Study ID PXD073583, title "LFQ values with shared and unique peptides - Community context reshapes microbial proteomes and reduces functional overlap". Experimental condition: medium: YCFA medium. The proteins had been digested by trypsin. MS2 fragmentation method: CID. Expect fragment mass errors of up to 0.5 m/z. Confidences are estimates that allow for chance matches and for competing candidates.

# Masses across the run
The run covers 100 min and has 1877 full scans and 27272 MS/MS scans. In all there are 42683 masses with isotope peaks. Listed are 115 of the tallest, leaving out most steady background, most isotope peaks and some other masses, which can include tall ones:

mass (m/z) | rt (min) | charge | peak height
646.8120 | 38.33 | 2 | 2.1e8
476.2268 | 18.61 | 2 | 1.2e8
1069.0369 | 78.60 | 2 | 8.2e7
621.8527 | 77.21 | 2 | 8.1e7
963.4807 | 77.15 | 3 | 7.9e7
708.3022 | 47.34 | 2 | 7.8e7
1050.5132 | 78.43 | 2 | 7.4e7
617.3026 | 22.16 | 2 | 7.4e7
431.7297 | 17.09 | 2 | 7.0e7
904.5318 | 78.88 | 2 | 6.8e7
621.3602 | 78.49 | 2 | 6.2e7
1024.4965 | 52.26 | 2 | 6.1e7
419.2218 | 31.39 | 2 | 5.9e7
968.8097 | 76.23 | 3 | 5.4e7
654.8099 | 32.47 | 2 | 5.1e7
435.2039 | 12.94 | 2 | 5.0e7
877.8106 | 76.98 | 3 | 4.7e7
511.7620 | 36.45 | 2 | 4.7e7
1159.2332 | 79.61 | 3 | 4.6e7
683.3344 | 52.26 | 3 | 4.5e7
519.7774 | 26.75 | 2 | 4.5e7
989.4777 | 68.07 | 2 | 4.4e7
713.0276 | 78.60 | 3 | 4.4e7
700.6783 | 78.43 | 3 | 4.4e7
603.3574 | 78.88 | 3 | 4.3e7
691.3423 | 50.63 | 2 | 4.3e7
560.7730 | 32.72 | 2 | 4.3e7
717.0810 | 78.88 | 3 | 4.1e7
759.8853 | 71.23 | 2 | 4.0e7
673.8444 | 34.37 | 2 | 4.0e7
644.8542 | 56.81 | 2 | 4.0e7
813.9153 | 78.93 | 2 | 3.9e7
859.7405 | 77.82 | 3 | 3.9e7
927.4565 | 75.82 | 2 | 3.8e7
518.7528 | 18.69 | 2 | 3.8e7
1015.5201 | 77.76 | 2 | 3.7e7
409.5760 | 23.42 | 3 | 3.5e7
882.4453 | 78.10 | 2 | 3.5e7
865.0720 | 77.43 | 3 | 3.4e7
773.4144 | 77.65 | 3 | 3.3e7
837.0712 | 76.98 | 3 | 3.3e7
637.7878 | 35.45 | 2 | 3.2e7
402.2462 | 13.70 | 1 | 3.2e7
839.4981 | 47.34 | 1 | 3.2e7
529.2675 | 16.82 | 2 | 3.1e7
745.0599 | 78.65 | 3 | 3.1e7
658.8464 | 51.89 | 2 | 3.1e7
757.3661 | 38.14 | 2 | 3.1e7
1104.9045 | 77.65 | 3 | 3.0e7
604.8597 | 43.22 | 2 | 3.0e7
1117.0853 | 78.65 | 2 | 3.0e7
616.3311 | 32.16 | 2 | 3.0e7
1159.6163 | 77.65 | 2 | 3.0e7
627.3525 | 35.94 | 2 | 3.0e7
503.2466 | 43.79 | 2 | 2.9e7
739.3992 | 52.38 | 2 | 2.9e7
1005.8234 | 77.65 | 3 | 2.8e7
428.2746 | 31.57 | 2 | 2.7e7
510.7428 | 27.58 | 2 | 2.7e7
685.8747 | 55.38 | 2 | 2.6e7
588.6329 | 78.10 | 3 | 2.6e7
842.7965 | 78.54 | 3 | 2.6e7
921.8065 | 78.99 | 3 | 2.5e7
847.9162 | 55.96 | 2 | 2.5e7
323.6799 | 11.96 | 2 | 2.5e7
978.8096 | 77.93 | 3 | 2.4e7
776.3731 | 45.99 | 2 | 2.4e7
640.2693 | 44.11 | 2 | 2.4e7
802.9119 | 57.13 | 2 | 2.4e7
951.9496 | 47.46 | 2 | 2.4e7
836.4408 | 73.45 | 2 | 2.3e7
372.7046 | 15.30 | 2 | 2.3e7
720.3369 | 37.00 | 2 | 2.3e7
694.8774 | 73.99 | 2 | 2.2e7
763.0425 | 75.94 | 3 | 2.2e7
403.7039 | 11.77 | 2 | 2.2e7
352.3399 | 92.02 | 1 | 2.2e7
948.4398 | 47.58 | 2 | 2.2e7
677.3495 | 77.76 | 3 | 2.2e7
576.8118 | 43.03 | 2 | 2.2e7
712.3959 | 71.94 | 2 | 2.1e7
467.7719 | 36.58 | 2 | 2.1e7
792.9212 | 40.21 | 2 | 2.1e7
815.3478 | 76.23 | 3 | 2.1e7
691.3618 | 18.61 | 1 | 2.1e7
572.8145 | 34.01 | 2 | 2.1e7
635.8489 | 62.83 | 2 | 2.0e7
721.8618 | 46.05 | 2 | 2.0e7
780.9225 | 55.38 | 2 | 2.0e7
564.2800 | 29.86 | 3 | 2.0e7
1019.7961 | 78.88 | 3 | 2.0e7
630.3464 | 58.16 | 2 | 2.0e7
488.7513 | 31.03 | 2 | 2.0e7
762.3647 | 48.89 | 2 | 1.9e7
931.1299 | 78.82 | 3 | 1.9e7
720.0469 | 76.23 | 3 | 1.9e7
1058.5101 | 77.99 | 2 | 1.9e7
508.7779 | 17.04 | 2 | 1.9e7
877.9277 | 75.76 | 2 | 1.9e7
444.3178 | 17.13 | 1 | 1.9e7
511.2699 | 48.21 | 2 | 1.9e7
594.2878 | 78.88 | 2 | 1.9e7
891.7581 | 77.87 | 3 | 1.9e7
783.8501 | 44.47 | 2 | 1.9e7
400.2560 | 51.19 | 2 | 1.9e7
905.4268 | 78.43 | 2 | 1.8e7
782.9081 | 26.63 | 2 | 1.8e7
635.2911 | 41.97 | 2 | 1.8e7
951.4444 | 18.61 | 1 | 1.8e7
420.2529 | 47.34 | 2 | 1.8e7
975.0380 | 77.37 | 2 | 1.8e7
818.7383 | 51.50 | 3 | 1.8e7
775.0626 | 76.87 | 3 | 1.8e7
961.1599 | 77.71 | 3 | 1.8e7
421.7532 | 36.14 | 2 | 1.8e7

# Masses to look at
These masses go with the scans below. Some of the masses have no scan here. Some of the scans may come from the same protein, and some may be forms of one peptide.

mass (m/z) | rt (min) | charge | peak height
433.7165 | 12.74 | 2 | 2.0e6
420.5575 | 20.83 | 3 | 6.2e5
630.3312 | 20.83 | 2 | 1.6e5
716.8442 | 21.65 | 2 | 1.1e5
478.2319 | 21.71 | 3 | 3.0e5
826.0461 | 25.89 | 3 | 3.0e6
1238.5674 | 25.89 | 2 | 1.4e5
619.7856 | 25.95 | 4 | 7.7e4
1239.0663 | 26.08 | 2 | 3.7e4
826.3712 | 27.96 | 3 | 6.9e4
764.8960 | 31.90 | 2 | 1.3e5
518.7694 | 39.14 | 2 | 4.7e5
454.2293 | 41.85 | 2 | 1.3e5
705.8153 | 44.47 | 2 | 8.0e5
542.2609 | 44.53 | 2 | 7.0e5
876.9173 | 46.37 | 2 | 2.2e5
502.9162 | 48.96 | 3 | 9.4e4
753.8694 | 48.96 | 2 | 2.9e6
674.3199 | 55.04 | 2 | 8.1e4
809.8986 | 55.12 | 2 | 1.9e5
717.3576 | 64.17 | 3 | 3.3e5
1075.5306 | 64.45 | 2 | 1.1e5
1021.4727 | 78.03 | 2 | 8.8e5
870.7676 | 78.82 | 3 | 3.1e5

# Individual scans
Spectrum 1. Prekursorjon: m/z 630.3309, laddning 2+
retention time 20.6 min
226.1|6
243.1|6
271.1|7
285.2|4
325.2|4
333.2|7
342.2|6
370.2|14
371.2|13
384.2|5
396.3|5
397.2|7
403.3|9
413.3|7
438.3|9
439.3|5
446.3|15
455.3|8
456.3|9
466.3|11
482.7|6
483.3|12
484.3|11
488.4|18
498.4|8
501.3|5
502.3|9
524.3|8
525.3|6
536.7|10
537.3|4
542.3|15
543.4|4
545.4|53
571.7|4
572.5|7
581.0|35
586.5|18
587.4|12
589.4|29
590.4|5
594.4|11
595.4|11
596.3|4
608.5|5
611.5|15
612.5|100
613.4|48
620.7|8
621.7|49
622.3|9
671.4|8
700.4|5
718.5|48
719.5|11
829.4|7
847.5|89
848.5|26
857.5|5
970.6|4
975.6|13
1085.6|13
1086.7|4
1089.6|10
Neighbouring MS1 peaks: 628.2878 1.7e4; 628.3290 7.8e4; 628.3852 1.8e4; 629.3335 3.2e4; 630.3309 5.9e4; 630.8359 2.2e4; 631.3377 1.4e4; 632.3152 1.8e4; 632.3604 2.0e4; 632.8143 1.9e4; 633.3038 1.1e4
Peptide call: VANKEESVIDR (very strong)
Assignments:
b3	285.2
b4-NH3	396.3
y3	403.3
b4	413.3
y8++	488.4
y4	502.3
b5-H2O	524.3
b5	542.3
b5 iso1	543.4
y9++	545.4
y10++	581.0
y5	589.4
y5 iso1	590.4
precursor-H2O++	621.7
b6	671.4
y6-H2O	700.4
y6	718.5
y6 iso1	719.5
y7	847.5
y7 iso1	848.5
b8	857.5
b9	970.6
y8	975.6
b10	1085.6
b10 iso1	1086.7
y9	1089.6

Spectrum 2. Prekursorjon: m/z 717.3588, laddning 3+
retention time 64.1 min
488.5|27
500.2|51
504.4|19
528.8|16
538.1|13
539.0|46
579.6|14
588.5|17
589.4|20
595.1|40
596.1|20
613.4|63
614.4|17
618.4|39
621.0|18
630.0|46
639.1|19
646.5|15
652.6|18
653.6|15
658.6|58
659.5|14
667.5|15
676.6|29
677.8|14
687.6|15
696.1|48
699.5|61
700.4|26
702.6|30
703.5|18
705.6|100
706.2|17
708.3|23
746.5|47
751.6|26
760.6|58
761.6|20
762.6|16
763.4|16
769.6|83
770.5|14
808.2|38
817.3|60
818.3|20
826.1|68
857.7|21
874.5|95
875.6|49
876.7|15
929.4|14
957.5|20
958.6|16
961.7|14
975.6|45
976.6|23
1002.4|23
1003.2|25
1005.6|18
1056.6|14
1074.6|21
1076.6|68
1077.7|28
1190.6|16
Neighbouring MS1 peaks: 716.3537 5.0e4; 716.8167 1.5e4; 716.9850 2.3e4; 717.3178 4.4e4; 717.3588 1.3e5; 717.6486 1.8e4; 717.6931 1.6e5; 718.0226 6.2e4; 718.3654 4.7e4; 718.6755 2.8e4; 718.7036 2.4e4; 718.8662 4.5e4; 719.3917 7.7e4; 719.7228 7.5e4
Peptide call: AAEEVIFNTVTTGAQNDIEK (very strong)
Assignments:
y9++ or b9++	488.5
b5	500.2
y4	504.4
b10++	538.1
y10++	539.0
b11-H2O++ or y11-H2O++	579.6
y11++ or b11++	588.5
b6	613.4
b6 iso1	614.4
y5	618.4
b12-H2O++ or y12-H2O++	630.0
y12++ or b12++	639.1
b13-H2O++	658.6
b13++	667.5
y13++	696.1
y6	746.5
y14++	769.6
y15++	826.1
y8 or b8	874.5
y9 or b9	975.6
b10-H2O	1056.6
b10	1074.6
y10	1076.6
y10 iso1	1077.7

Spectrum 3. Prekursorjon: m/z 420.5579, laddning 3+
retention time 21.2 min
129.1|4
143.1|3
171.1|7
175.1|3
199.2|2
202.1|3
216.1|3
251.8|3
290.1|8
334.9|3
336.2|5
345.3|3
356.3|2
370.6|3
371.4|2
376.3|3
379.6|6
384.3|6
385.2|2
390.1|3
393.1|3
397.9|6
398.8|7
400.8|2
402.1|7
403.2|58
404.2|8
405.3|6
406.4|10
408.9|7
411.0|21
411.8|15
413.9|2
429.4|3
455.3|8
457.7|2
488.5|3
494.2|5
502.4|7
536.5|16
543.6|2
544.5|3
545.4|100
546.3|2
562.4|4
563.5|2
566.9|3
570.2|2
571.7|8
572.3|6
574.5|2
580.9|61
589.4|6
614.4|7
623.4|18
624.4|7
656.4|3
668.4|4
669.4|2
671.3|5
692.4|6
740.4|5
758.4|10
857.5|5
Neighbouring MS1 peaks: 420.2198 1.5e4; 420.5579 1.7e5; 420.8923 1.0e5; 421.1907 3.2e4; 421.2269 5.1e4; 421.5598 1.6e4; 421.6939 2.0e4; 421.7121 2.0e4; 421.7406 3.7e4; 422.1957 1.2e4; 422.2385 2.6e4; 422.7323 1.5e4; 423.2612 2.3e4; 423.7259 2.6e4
The same neutral mass as scan 1, at another charge. Recurring here: scan 1's b6, b8, y3, y4, y5, y9++ and y10++.
Peptide call: VANKEESVIDR (very strong)
Assignments:
b2	171.1
y1	175.1
y2	290.1
b6++	336.2
y3	403.2
y3 iso1	404.2
y4	502.4
y9-H2O++	536.5
y9++	545.4
y10++	580.9
y5	589.4
b6	671.3
b7-H2O	740.4
b7	758.4
b8	857.5

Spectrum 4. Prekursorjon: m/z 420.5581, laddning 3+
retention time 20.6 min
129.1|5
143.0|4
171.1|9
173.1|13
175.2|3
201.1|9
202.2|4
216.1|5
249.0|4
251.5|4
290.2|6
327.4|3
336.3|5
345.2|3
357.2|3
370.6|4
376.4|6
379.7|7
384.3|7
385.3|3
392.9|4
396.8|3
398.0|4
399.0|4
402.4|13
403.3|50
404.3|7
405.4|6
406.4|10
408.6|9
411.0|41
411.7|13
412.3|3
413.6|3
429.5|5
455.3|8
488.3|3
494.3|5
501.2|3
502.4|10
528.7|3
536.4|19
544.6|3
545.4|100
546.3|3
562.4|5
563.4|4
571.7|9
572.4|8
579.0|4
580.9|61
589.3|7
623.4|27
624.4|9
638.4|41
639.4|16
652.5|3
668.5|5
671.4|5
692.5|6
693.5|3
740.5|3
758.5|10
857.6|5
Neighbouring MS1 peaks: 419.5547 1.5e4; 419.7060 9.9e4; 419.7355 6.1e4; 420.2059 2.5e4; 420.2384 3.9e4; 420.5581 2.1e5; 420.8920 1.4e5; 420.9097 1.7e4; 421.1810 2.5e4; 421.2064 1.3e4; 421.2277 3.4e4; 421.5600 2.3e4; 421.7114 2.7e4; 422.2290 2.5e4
The same precursor as scan 3. Recurring here: that scan's b8, y1, y2, y3, y4, y5, y9++ and y10++.
Peptide call: VANKEESVIDR (very strong)
Assignments:
b2	171.1
y1	175.2
y2	290.2
b6++	336.3
b7++	379.7
y3	403.3
y3 iso1	404.3
y8++	488.3
y4	502.4
y9-H2O++	536.4
y9++	545.4
y10++	580.9
y5	589.3
b6	671.4
b7	758.5
b8	857.6

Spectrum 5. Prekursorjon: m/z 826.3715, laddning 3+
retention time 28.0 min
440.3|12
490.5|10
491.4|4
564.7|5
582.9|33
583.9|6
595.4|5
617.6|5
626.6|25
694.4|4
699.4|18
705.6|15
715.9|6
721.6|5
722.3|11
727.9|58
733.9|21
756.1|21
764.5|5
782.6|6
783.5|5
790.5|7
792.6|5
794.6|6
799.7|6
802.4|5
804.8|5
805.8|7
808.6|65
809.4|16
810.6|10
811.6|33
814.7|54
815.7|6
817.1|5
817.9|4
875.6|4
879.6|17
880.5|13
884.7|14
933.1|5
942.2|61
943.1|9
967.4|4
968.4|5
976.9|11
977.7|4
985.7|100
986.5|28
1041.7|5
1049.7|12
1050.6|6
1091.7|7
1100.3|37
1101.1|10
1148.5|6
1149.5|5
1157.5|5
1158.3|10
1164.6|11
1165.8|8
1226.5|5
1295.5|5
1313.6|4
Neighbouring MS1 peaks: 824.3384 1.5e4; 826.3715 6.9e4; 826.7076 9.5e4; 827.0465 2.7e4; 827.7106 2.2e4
Peptide call: YDTQSN(deam)EQTGTSPSTPGQHELAK (moderate); or YDTQSNEQ(deam)TGTSPSTPGQHELAK (very weak)
Assignments, taking the likeliest candidate:
y8++	440.3
y11++	582.9
b5	595.4
y12++	626.6
y14++	705.6
y21+++	733.9
y15++	756.1
y7-H2O	764.5
y7	782.6
y8	879.6
y17++	884.7
y18++	942.2
b8	967.4
y19++	985.7
y20++	1049.7
y21++	1100.3
y11	1164.6
y11 iso1	1165.8
b11	1226.5
b12-H2O	1295.5
b12	1313.6

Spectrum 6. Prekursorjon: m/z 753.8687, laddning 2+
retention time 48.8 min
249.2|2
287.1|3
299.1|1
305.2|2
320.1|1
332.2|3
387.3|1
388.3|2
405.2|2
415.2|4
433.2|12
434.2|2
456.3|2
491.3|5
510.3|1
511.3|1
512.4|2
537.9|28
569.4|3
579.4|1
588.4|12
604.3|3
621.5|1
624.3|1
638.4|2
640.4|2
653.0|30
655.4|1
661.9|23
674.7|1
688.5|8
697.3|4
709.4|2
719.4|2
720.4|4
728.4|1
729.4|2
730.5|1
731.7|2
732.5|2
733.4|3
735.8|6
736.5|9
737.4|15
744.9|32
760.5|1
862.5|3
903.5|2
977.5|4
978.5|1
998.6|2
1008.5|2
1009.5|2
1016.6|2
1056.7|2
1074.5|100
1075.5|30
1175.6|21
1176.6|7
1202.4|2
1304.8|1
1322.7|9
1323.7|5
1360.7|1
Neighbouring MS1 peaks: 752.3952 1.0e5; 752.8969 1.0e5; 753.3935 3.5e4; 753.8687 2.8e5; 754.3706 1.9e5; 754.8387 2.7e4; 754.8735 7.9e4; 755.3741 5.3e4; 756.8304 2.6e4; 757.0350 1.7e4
Peptide call: IAFTPDEEIGEGTK (very strong)
Assignments:
y3-H2O	287.1
y3	305.2
b3	332.2
b4-H2O	415.2
b4	433.2
y5	491.3
y10++	537.9
y11++	588.4
y6	604.3
y12-H2O++	653.0
y12++	661.9
y13-H2O++	688.5
y13++	697.3
y7	733.4
precursor-H2O++	744.9
y8	862.5
y9	977.5
y9 iso1	978.5
b9	1016.6
y10	1074.5
y10 iso1	1075.5
y11	1175.6
y11 iso1	1176.6
y12	1322.7
y12 iso1	1323.7

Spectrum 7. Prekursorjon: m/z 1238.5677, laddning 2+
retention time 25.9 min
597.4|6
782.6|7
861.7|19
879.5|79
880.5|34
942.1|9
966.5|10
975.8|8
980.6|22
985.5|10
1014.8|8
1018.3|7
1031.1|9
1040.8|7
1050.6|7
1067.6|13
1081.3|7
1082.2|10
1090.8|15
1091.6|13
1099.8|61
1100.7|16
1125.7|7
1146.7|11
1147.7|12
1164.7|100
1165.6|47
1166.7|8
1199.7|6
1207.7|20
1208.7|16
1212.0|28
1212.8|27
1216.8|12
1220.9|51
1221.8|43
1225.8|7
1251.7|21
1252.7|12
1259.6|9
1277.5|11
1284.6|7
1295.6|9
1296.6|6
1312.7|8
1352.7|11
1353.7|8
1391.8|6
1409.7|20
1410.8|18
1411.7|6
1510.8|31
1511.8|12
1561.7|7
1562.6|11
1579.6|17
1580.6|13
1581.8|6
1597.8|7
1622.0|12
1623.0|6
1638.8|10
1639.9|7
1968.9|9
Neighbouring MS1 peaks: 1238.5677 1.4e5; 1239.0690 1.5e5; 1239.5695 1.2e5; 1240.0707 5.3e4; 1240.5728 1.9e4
Peptide call: YDTQSNEQTGTSPSTPGQHELAK (very strong)
Assignments:
y5	597.4
y7	782.6
y8	879.5
y8 iso1	880.5
b8	966.5
y9	980.6
y10	1067.6
y21-H2O++	1090.8
y21++	1099.8
y11-H2O	1146.7
y11-NH3	1147.7
y11	1164.7
y11 iso1	1165.6
y12	1251.7
y12 iso1	1252.7
a12	1284.6
b12-NH3	1295.6
b12-NH3 iso1	1296.6
b12	1312.7
y13	1352.7
y13 iso1	1353.7
b13	1409.7
b13 iso1	1410.8
y15	1510.8
y15 iso1	1511.8
b15	1597.8
y16	1638.8
y16 iso1	1639.9
y19	1968.9

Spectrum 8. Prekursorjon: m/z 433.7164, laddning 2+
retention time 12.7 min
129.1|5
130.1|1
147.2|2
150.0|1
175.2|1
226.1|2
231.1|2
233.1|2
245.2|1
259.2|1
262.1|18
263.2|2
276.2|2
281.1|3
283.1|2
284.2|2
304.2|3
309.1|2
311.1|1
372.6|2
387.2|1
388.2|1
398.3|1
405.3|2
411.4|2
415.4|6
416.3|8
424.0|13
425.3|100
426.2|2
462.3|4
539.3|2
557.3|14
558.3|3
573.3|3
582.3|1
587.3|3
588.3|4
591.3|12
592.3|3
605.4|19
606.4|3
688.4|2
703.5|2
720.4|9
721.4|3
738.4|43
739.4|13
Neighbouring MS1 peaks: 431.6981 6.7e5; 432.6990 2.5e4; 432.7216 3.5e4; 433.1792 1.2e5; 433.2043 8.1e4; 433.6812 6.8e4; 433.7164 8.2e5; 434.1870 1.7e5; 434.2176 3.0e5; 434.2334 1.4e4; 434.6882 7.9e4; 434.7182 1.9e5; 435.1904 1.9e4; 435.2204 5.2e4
Peptide call: FQESIDK (strong); or QFESIDK (very weak)
Assignments, taking the likeliest candidate:
y1-H2O	129.1
y1	147.2
y2	262.1
b3	405.3
y4	462.3
y5-H2O	573.3
b5-H2O	587.3
b5-NH3	588.3
y5	591.3
y5 iso1	592.3
b5	605.4
b5 iso1	606.4
b6-NH3	703.5
b6	720.4
b6 iso1	721.4

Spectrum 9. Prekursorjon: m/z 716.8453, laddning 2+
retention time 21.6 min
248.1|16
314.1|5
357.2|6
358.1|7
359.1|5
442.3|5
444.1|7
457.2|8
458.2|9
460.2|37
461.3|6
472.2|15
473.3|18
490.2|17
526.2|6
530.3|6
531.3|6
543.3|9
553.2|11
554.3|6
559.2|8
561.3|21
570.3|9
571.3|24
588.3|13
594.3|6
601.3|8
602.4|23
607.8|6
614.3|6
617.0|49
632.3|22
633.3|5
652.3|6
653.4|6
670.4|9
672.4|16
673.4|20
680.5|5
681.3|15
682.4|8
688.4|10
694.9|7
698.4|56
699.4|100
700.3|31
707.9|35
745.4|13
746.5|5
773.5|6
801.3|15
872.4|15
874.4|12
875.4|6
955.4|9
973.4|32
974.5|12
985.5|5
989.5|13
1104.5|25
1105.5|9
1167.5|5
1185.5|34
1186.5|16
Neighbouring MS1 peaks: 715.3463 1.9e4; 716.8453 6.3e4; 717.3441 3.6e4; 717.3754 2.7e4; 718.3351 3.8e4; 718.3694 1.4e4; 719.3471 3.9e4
Peptide call: AEKDDEIATPDTK (very strong)
Assignments:
y2	248.1
y4-H2O	442.3
b4	444.1
y4	460.2
y4 iso1	461.3
a5	531.3
y5-H2O	543.3
y10++	553.2
b5	559.2
y5	561.3
y11-H2O++	607.8
y6-H2O	614.3
y11++	617.0
y6	632.3
y6 iso1	633.3
y12-H2O++	672.4
y12++	681.3
precursor-H2O++	707.9
y7	745.4
y7 iso1	746.5
b7	801.3
b8	872.4
y8	874.4
y8 iso1	875.4
b9-H2O	955.4
b9	973.4
b9 iso1	974.5
y9	989.5
y10	1104.5
y10 iso1	1105.5
b11-H2O	1167.5
b11	1185.5
b11 iso1	1186.5

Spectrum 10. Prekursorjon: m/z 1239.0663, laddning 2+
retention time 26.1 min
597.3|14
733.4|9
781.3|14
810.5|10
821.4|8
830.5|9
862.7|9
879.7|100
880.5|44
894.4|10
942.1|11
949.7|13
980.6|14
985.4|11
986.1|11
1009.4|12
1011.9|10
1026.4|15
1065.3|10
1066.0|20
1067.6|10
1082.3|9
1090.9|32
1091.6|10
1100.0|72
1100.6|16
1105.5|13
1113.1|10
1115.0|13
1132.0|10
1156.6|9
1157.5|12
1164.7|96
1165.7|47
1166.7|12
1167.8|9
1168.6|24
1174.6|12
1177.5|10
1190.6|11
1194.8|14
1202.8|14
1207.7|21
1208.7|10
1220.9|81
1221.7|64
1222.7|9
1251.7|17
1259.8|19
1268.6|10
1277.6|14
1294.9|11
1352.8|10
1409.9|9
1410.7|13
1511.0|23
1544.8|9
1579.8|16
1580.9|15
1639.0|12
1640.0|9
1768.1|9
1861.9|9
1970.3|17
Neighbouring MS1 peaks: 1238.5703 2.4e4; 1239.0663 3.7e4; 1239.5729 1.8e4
Peptide call: YDTQSNEQTGTSPSTPGQHELAK selected as M+1 (strong)
Assignments:
y5	597.3
a7	810.5
b7-NH3	821.4
y8	879.7
y8 iso1	880.5
y9	980.6
y19++	985.4
y10 or b9	1067.6
y21-H2O++	1090.9
y21++	1100.0
y11	1164.7
y11 iso1	1165.7
b11-H2O	1207.7
b11-H2O iso1	1208.7
y12	1251.7
y13	1352.8
y14	1409.9
y15	1511.0
b15-H2O	1579.8
b15-H2O iso1	1580.9
y16	1639.0
y16 iso1	1640.0
y17	1768.1
b18-H2O	1861.9

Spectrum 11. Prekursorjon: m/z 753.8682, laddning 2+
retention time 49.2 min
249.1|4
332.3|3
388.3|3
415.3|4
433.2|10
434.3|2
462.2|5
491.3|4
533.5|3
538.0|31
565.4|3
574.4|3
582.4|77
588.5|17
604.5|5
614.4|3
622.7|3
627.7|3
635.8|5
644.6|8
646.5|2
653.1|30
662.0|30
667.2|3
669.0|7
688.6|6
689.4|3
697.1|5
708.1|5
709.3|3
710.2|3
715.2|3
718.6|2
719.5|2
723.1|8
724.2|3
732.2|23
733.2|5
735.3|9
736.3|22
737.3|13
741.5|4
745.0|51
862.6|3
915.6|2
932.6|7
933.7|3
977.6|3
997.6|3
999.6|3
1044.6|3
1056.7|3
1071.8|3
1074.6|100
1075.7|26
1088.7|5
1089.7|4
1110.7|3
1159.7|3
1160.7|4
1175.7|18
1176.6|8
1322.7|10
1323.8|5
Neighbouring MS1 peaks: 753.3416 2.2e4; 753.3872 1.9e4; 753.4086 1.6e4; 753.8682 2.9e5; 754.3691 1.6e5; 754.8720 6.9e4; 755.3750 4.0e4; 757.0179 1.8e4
Same precursor as scan 6 and at about the same time. Shared peaks include that scan's y8, y9, y10, y10++, y11, y11++, y12 and y12++.
Peptide call: IAFTPDEEIGEGTK (very strong)
Assignments:
b3	332.3
b4-H2O	415.3
b4	433.2
y5	491.3
y10++	538.0
y11++	588.5
y6	604.5
y12-H2O++	653.1
y12++	662.0
precursor-H2O++	745.0
y8	862.6
y9	977.6
y10	1074.6
y10 iso1	1075.7
y11	1175.7
y11 iso1	1176.6
y12	1322.7
y12 iso1	1323.8

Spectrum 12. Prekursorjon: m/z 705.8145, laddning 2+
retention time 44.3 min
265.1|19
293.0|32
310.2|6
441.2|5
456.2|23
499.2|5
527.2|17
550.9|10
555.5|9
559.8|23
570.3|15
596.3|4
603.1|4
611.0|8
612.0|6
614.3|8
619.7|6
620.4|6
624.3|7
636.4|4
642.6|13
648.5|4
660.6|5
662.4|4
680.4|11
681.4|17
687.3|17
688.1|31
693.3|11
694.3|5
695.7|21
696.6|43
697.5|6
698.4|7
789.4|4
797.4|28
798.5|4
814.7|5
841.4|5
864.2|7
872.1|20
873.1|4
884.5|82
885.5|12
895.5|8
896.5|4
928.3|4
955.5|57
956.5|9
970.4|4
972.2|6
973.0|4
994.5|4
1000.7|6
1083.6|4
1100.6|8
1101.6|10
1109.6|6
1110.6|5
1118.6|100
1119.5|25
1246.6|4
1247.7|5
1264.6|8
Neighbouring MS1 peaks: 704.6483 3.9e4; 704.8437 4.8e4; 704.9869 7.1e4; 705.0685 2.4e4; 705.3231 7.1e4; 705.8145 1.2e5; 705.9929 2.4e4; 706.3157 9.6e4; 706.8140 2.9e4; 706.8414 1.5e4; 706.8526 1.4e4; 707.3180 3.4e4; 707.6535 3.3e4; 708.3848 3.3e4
Peptide call: YEYASVQEMYK (very strong)
Assignments:
a2	265.1
b2	293.0
y2	310.2
y3	441.2
b3	456.2
a4	499.2
b4	527.2
y9-H2O++	550.9
y9++	559.8
y4	570.3
b5-H2O	596.3
b5	614.3
y10++	624.3
y5-H2O	680.4
y5-NH3	681.4
precursor-H2O++	696.6
y5	698.4
y6	797.4
y6 iso1	798.5
b7	841.4
y7	884.5
y7 iso1	885.5
y8	955.5
y8 iso1	956.5
b8	970.4
b9-H2O	1083.6
y9-H2O	1100.6
b9 or y9-NH3	1101.6
y9	1118.6
y9 iso1	1119.5
b10-H2O	1246.6
y10	1247.7
b10	1264.6

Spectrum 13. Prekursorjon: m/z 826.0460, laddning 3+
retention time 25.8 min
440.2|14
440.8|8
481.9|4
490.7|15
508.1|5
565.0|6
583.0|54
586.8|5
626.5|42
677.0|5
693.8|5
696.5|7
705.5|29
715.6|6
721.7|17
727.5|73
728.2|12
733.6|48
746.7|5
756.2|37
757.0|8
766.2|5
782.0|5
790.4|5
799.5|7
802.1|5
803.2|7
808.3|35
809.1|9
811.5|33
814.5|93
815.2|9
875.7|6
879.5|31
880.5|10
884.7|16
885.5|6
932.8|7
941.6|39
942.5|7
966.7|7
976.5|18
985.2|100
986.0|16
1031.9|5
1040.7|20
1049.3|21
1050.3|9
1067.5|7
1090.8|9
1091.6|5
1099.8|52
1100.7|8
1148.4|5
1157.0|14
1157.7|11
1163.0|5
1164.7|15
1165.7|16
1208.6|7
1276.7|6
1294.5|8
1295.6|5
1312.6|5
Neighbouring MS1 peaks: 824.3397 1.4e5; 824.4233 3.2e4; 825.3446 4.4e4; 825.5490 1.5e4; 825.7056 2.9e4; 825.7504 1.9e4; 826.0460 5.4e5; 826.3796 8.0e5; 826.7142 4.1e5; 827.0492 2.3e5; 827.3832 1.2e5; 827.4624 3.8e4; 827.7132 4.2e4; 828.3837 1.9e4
The same neutral mass as scan 7, at another charge and at about the same time. Recurring here: that scan's b12, y8, y11 and y21++.
Peptide call: YDTQSNEQTGTSPSTPGQHELAK (very strong)
Assignments:
y8++	440.2
y9++	490.7
b4	508.1
y11++	583.0
y12++	626.5
y13++	677.0
y14++ or b13++	705.5
y21+++	733.6
y15++	756.2
b15-H2O++	790.4
b15++	799.5
y8	879.5
y8 iso1	880.5
y17++	884.7
y18++	941.6
y19++	985.2
y20++ or b9-H2O	1049.3
y21-H2O++	1090.8
y21++	1099.8
y11	1164.7
b22++	1165.7
b12-H2O	1294.5
b12-H2O iso1	1295.6
b12	1312.6

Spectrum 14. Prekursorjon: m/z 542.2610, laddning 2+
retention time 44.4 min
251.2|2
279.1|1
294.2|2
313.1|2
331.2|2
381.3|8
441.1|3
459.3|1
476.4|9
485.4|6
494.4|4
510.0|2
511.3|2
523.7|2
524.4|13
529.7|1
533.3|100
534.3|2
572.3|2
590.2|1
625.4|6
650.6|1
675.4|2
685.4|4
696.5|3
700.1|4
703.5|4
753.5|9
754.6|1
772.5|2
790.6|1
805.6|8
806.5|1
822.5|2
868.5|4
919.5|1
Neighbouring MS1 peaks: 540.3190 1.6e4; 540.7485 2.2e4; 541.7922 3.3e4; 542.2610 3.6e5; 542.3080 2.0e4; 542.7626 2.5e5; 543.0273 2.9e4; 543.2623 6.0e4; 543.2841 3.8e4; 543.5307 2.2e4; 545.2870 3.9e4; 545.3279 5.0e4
Peptide call: GGTDGAMLSFK (very strong)
Assignments:
y2	294.2
b4-H2O	313.1
y3	381.3
b6-H2O	441.1
b6	459.3
y4-H2O or y9-H2O++	476.4
y9++	485.4
y4	494.4
precursor-H2O++	533.3
y5	625.4
b8-H2O	685.4
y6	696.5
b8	703.5
y7	753.5
y7 iso1	754.6
y8	868.5

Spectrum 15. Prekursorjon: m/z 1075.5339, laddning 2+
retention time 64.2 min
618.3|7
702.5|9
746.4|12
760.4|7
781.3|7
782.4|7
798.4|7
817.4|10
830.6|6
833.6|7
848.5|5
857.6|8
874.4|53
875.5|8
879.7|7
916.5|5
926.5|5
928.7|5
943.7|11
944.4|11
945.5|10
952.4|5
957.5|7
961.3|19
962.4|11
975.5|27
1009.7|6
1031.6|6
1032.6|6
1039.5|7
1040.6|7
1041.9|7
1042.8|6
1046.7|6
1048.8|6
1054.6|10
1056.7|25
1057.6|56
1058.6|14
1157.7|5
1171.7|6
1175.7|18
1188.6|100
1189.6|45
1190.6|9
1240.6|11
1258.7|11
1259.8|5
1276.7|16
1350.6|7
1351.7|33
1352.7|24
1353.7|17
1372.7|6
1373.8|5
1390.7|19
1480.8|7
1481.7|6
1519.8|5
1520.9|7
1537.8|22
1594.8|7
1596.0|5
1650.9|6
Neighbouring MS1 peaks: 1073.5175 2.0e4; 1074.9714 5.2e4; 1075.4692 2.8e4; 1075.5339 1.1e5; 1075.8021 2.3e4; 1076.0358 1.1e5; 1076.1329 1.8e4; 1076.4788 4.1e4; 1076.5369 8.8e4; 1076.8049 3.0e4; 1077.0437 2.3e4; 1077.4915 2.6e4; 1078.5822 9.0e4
Peptide call: AAEEVIFNTVTTGAQNDIEK (very strong)
Assignments:
y5	618.3
y6	746.4
b7	760.4
y7	817.4
y8 or b8	874.4
y9 or b9	975.5
b10-H2O	1056.7
b10-NH3	1057.6
y11 or b11	1175.7
b12-H2O	1258.7
b12-H2O iso1	1259.8
y12 or b12	1276.7
y13-H2O	1372.7
y13-H2O iso1	1373.8
y13	1390.7
y14-H2O	1519.8
y14	1537.8
y15	1650.9

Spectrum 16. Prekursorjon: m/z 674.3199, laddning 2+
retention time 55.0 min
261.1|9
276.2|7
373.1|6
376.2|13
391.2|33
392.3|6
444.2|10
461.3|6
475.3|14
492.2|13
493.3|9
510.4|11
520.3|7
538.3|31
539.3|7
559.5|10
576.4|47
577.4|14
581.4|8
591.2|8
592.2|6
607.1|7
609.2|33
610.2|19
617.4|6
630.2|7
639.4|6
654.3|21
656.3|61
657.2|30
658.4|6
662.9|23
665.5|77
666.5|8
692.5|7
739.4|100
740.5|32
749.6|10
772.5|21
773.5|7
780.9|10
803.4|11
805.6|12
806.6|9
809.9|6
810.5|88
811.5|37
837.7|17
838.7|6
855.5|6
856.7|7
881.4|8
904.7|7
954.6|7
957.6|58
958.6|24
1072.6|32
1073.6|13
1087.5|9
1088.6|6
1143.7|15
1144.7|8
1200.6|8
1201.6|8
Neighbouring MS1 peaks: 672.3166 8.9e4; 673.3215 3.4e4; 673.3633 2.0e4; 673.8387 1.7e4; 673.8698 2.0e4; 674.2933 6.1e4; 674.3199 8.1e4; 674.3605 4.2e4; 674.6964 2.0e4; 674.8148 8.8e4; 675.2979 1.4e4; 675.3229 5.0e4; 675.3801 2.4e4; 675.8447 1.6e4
Peptide call: FGADFAYTVDGGK (strong)
Assignments:
y3	261.1
b3	276.2
b4-H2O	373.1
y4	376.2
b4	391.2
b4 iso1	392.3
y5	475.3
a5	510.4
b5-H2O	520.3
b5	538.3
b5 iso1	539.3
y6	576.4
y6 iso1	577.4
b6	609.2
precursor-H2O++	665.5
y7	739.4
y7 iso1	740.5
b7	772.5
b7 iso1	773.5
y8	810.5
y8 iso1	811.5
b8-H2O	855.5
b9-H2O	954.6
y9	957.6
y9 iso1	958.6
y10	1072.6
y10 iso1	1073.6
b10	1087.5
b10 iso1	1088.6
y11	1143.7
y11 iso1	1144.7
y12	1200.6

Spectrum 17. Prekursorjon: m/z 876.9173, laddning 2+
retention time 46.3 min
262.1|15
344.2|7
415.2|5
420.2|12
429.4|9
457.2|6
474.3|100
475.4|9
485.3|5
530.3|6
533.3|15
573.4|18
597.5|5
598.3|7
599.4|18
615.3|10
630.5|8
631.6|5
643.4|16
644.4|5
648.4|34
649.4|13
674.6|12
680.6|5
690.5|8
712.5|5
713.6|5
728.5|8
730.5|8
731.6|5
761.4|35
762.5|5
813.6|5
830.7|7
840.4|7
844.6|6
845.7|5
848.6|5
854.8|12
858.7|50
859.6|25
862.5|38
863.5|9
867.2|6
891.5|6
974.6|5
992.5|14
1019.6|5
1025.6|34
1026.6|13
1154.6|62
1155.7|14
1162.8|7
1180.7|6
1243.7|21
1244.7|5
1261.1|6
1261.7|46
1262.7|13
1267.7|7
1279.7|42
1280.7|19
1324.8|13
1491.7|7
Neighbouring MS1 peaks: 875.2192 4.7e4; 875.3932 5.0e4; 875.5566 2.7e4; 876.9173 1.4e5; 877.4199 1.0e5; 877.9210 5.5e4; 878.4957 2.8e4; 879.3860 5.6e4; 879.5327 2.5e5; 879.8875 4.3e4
Peptide call: LEDAGIEYTSTVPDSR (very strong)
Assignments:
y2	262.1
b4	429.4
y4-NH3	457.2
y4	474.3
y4 iso1	475.4
y5	573.4
b6	599.4
y6	674.6
b7	728.5
y7	761.4
y7 iso1	762.5
y8-H2O	844.6
y8	862.5
y8 iso1	863.5
b8	891.5
b9-H2O	974.6
b9	992.5
y9	1025.6
y9 iso1	1026.6
y10	1154.6
y10 iso1	1155.7
b11	1180.7
b12-H2O	1261.7
b12-H2O iso1	1262.7
y11	1267.7
b12	1279.7
b12 iso1	1280.7
y12	1324.8
b14	1491.7

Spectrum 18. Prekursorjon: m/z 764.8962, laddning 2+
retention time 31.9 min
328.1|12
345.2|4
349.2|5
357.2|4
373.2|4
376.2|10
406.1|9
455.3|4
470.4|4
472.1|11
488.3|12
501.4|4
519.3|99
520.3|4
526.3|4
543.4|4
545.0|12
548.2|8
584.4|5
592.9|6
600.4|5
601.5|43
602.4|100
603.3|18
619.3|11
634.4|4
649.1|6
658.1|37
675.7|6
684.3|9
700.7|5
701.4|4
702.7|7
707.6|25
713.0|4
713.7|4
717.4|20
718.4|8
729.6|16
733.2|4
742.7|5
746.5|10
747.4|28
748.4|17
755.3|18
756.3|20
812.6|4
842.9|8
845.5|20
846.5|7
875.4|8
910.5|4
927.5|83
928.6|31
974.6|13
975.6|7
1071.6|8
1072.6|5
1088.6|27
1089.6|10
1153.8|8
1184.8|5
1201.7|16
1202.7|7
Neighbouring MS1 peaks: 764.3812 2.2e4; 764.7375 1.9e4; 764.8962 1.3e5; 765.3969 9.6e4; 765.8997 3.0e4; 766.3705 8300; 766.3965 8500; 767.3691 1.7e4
Peptide call: DVILNEKDPETGAK (very strong)
Assignments:
y4	376.2
y10++	545.0
y6-H2O	584.4
y11++	601.5
y6	602.4
y6 iso1	603.3
y12++	658.1
b6	684.3
y13++	707.6
y7	717.4
y7 iso1	718.4
b7	812.6
y8	845.5
y8 iso1	846.5
b8-NH3	910.5
b8	927.5
b8 iso1	928.6
y9	974.6
y9 iso1	975.6
y10-NH3	1071.6
y10-NH3 iso1	1072.6
y10	1088.6
y10 iso1	1089.6
b10	1153.8
y11	1201.7
y11 iso1	1202.7

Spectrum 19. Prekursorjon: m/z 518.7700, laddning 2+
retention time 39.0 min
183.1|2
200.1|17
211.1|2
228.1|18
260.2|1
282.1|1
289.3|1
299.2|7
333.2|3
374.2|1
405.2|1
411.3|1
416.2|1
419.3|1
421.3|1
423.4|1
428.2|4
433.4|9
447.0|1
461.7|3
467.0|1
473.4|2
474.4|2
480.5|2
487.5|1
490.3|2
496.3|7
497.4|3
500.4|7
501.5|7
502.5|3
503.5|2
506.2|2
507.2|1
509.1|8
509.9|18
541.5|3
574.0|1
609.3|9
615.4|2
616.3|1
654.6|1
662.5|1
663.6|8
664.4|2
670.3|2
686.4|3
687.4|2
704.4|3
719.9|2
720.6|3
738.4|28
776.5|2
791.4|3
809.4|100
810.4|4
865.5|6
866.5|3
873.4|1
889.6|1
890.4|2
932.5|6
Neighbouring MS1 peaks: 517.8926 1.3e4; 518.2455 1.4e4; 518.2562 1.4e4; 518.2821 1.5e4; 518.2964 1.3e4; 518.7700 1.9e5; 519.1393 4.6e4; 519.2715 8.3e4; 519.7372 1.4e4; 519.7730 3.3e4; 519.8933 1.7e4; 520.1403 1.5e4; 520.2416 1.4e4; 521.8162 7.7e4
Peptide call: NLAEIYGEK (very strong)
Assignments:
a2	200.1
b2	228.1
b3	299.2
y3	333.2
b4	428.2
y4	496.3
y4 iso1	497.4
precursor-H2O++	509.9
b5	541.5
y5	609.3
b6-H2O	686.4
b6	704.4
y6	738.4
y7-H2O	791.4
y7	809.4
y7 iso1	810.4

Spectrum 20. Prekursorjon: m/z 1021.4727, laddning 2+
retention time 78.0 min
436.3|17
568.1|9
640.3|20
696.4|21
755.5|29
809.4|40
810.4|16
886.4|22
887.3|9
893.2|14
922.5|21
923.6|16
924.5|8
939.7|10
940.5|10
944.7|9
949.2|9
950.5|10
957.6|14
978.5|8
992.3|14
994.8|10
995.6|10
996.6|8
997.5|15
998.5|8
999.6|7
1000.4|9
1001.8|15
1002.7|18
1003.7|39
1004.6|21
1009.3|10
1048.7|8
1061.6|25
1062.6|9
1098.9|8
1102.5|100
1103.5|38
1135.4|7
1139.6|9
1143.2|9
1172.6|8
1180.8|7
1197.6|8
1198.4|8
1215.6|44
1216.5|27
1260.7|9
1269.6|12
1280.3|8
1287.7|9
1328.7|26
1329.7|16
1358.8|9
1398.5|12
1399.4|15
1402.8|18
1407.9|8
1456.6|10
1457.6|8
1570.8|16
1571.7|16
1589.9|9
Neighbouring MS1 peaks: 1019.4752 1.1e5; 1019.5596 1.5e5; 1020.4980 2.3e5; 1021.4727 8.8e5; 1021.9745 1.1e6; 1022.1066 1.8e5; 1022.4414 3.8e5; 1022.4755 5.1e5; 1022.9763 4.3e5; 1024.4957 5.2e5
Peptide call: EQTLNQLLSEMDGFDSSK (very strong)
Assignments:
y4	436.3
y6	640.3
b6-H2O	696.4
y7	755.5
b7-H2O	809.4
y8	886.4
y8 iso1	887.3
y16++	893.2
b8-H2O	922.5
b8	940.5
y9-H2O	997.5
y9-H2O iso1	998.5
y10	1102.5
y10 iso1	1103.5
b10-NH3	1139.6
y11-H2O	1197.6
y11	1215.6
y11 iso1	1216.5
b11-H2O	1269.6
b11	1287.7
y12	1328.7
y12 iso1	1329.7
b12	1402.8
y13	1456.6
y13 iso1	1457.6
y14	1570.8
y14 iso1	1571.7
b14-NH3	1589.9

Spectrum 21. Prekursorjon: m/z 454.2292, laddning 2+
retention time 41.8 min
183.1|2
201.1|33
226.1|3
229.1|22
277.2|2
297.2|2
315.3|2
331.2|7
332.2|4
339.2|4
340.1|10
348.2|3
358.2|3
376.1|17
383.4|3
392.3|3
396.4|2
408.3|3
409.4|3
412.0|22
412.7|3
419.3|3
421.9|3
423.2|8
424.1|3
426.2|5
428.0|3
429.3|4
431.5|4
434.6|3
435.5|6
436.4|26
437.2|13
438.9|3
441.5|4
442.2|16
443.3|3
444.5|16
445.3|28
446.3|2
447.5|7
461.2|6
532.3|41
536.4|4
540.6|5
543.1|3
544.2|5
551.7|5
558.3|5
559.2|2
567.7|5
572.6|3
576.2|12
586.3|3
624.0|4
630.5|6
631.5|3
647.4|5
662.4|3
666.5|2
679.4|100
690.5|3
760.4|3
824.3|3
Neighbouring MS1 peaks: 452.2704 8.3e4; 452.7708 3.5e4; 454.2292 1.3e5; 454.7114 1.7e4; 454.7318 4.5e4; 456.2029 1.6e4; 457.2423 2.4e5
Peptide call: DLFAEANK (very strong)
Assignments:
a2	201.1
b2	229.1
y3	332.2
y6++	340.1
a3	348.2
b3-H2O	358.2
b3	376.1
a4	419.3
b4-H2O	429.3
precursor-H2O++	445.3
y4	461.2
y5	532.3
b5-H2O	558.3
b5-H2O iso1	559.2
b5	576.2
b6	647.4
y6	679.4

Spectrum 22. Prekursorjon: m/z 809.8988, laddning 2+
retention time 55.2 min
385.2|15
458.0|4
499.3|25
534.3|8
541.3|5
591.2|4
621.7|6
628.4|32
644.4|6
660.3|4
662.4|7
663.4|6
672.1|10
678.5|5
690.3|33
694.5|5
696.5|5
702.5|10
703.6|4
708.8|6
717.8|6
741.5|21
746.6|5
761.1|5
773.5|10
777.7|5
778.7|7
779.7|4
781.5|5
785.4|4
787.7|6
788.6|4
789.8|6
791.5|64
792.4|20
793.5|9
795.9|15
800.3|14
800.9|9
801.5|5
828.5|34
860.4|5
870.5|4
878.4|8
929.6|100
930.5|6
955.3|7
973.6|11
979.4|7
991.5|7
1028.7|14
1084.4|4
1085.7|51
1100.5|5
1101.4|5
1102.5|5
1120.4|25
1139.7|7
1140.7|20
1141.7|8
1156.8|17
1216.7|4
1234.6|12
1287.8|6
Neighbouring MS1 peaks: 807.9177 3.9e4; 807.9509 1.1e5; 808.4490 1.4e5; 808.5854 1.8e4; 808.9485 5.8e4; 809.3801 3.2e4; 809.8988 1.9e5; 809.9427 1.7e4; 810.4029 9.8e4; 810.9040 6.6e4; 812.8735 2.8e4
Peptide call: AMEMAGVTSIENPIR (very strong)
Assignments:
y3	385.2
y4	499.3
b5	534.3
b6	591.2
y5	628.4
y12++	644.4
b7	690.3
y6	741.5
b8-H2O	773.5
b8	791.5
b8 iso1	792.4
precursor-H2O++	800.9
y7	828.5
b9-H2O	860.4
b9	878.4
y8	929.6
y8 iso1	930.5
b10-H2O	973.6
b10	991.5
y9	1028.7
y10	1085.7
b11-H2O	1102.5
b11	1120.4
y11-NH3	1139.7
y11	1156.8
b12-H2O	1216.7
b12	1234.6
y12	1287.8

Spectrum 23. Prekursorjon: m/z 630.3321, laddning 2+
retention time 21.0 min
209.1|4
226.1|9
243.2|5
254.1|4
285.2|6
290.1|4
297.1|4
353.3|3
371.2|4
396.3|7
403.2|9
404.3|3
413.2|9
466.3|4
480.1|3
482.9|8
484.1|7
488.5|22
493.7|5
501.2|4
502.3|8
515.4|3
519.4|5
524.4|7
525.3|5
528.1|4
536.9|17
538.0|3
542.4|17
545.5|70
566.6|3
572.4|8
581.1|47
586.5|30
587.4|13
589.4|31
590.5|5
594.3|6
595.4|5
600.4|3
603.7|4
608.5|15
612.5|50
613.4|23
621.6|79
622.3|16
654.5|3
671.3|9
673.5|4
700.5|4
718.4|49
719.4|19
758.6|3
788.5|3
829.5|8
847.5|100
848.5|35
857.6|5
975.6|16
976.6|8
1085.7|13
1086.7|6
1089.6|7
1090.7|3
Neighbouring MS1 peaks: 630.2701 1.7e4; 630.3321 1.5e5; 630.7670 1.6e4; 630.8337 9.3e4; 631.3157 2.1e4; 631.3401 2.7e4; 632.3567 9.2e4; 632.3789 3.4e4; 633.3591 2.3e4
The same neutral mass as scan 3, in a different charge state and at about the same time. Shared peaks include that scan's b6, b8, y2, y3, y4, y5, y9++ and y10++.
Peptide call: VANKEESVIDR (very strong)
Assignments:
b3	285.2
y2	290.1
b4-NH3	396.3
y3	403.2
y3 iso1	404.3
b4	413.2
y8++	488.5
y4	502.3
b5-H2O	524.4
b5	542.4
y9++	545.5
y10++	581.1
y5	589.4
y5 iso1	590.5
precursor-H2O++	621.6
b6	671.3
y6-H2O	700.5
y6	718.4
y6 iso1	719.4
a8 or y7-H2O	829.5
y7	847.5
y7 iso1	848.5
b8	857.6
y8	975.6
y8 iso1	976.6
b10	1085.7
b10 iso1	1086.7
y9	1089.6
y9 iso1	1090.7

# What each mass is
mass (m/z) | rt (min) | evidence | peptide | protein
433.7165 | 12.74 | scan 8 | FQESIDK | pepT
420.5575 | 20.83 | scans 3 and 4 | VANKEESVIDR | pepT
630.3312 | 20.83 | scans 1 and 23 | VANKEESVIDR | pepT
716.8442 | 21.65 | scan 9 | AEKDDEIATPDTK | ftsH
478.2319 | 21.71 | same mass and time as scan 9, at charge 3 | AEKDDEIATPDTK | ftsH
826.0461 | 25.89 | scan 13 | YDTQSNEQTGTSPSTPGQHELAK | pepT
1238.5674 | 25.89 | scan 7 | YDTQSNEQTGTSPSTPGQHELAK | pepT
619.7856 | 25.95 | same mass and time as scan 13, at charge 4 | YDTQSNEQTGTSPSTPGQHELAK | pepT
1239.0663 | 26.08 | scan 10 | YDTQSNEQTGTSPSTPGQHELAK selected as M+1 | pepT
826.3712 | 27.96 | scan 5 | YDTQSN(deam)EQTGTSPSTPGQHELAK (site uncertain) | pepT
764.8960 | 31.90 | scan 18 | DVILNEKDPETGAK | pepT
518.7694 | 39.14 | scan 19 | NLAEIYGEK | pepT
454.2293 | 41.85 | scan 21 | DLFAEANK | ftsH
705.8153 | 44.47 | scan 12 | YEYASVQEMYK | pepT
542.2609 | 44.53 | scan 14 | GGTDGAMLSFK | pepT
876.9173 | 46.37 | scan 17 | LEDAGIEYTSTVPDSR | ftsH
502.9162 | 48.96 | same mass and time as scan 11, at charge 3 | IAFTPDEEIGEGTK | pepT
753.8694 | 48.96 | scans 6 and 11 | IAFTPDEEIGEGTK | pepT
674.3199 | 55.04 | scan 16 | FGADFAYTVDGGK | pepT
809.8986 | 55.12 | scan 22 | AMEMAGVTSIENPIR | pepT
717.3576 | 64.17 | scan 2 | AAEEVIFNTVTTGAQNDIEK | ftsH
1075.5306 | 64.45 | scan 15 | AAEEVIFNTVTTGAQNDIEK | ftsH
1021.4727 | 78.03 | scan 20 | EQTLNQLLSEMDGFDSSK | ftsH
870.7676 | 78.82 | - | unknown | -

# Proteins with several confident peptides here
- Scans 1, 3, 4, 5, 6, 7, 8, 10, 11, 12, 13, 14, 16, 18, 19, 22 and 23: 10 peptides of Peptidase T (pepT, A0A1M5WM94, Butyrivibrio fibrisolvens). These scans cover residues 6-12, 327-337, 344-366, 434-447, 506-519, 526-538, 677-702, 720-730 and 737-745 of its 746 residues.
- Scans 2, 9, 15, 17, 20 and 21: 5 peptides of ATP-dependent zinc metalloprotease FtsH (ftsH, A0A1M6BSJ0, Butyrivibrio fibrisolvens). These scans cover residues 93-105, 120-135, 274-281, 311-328 and 514-533 of its 844 residues.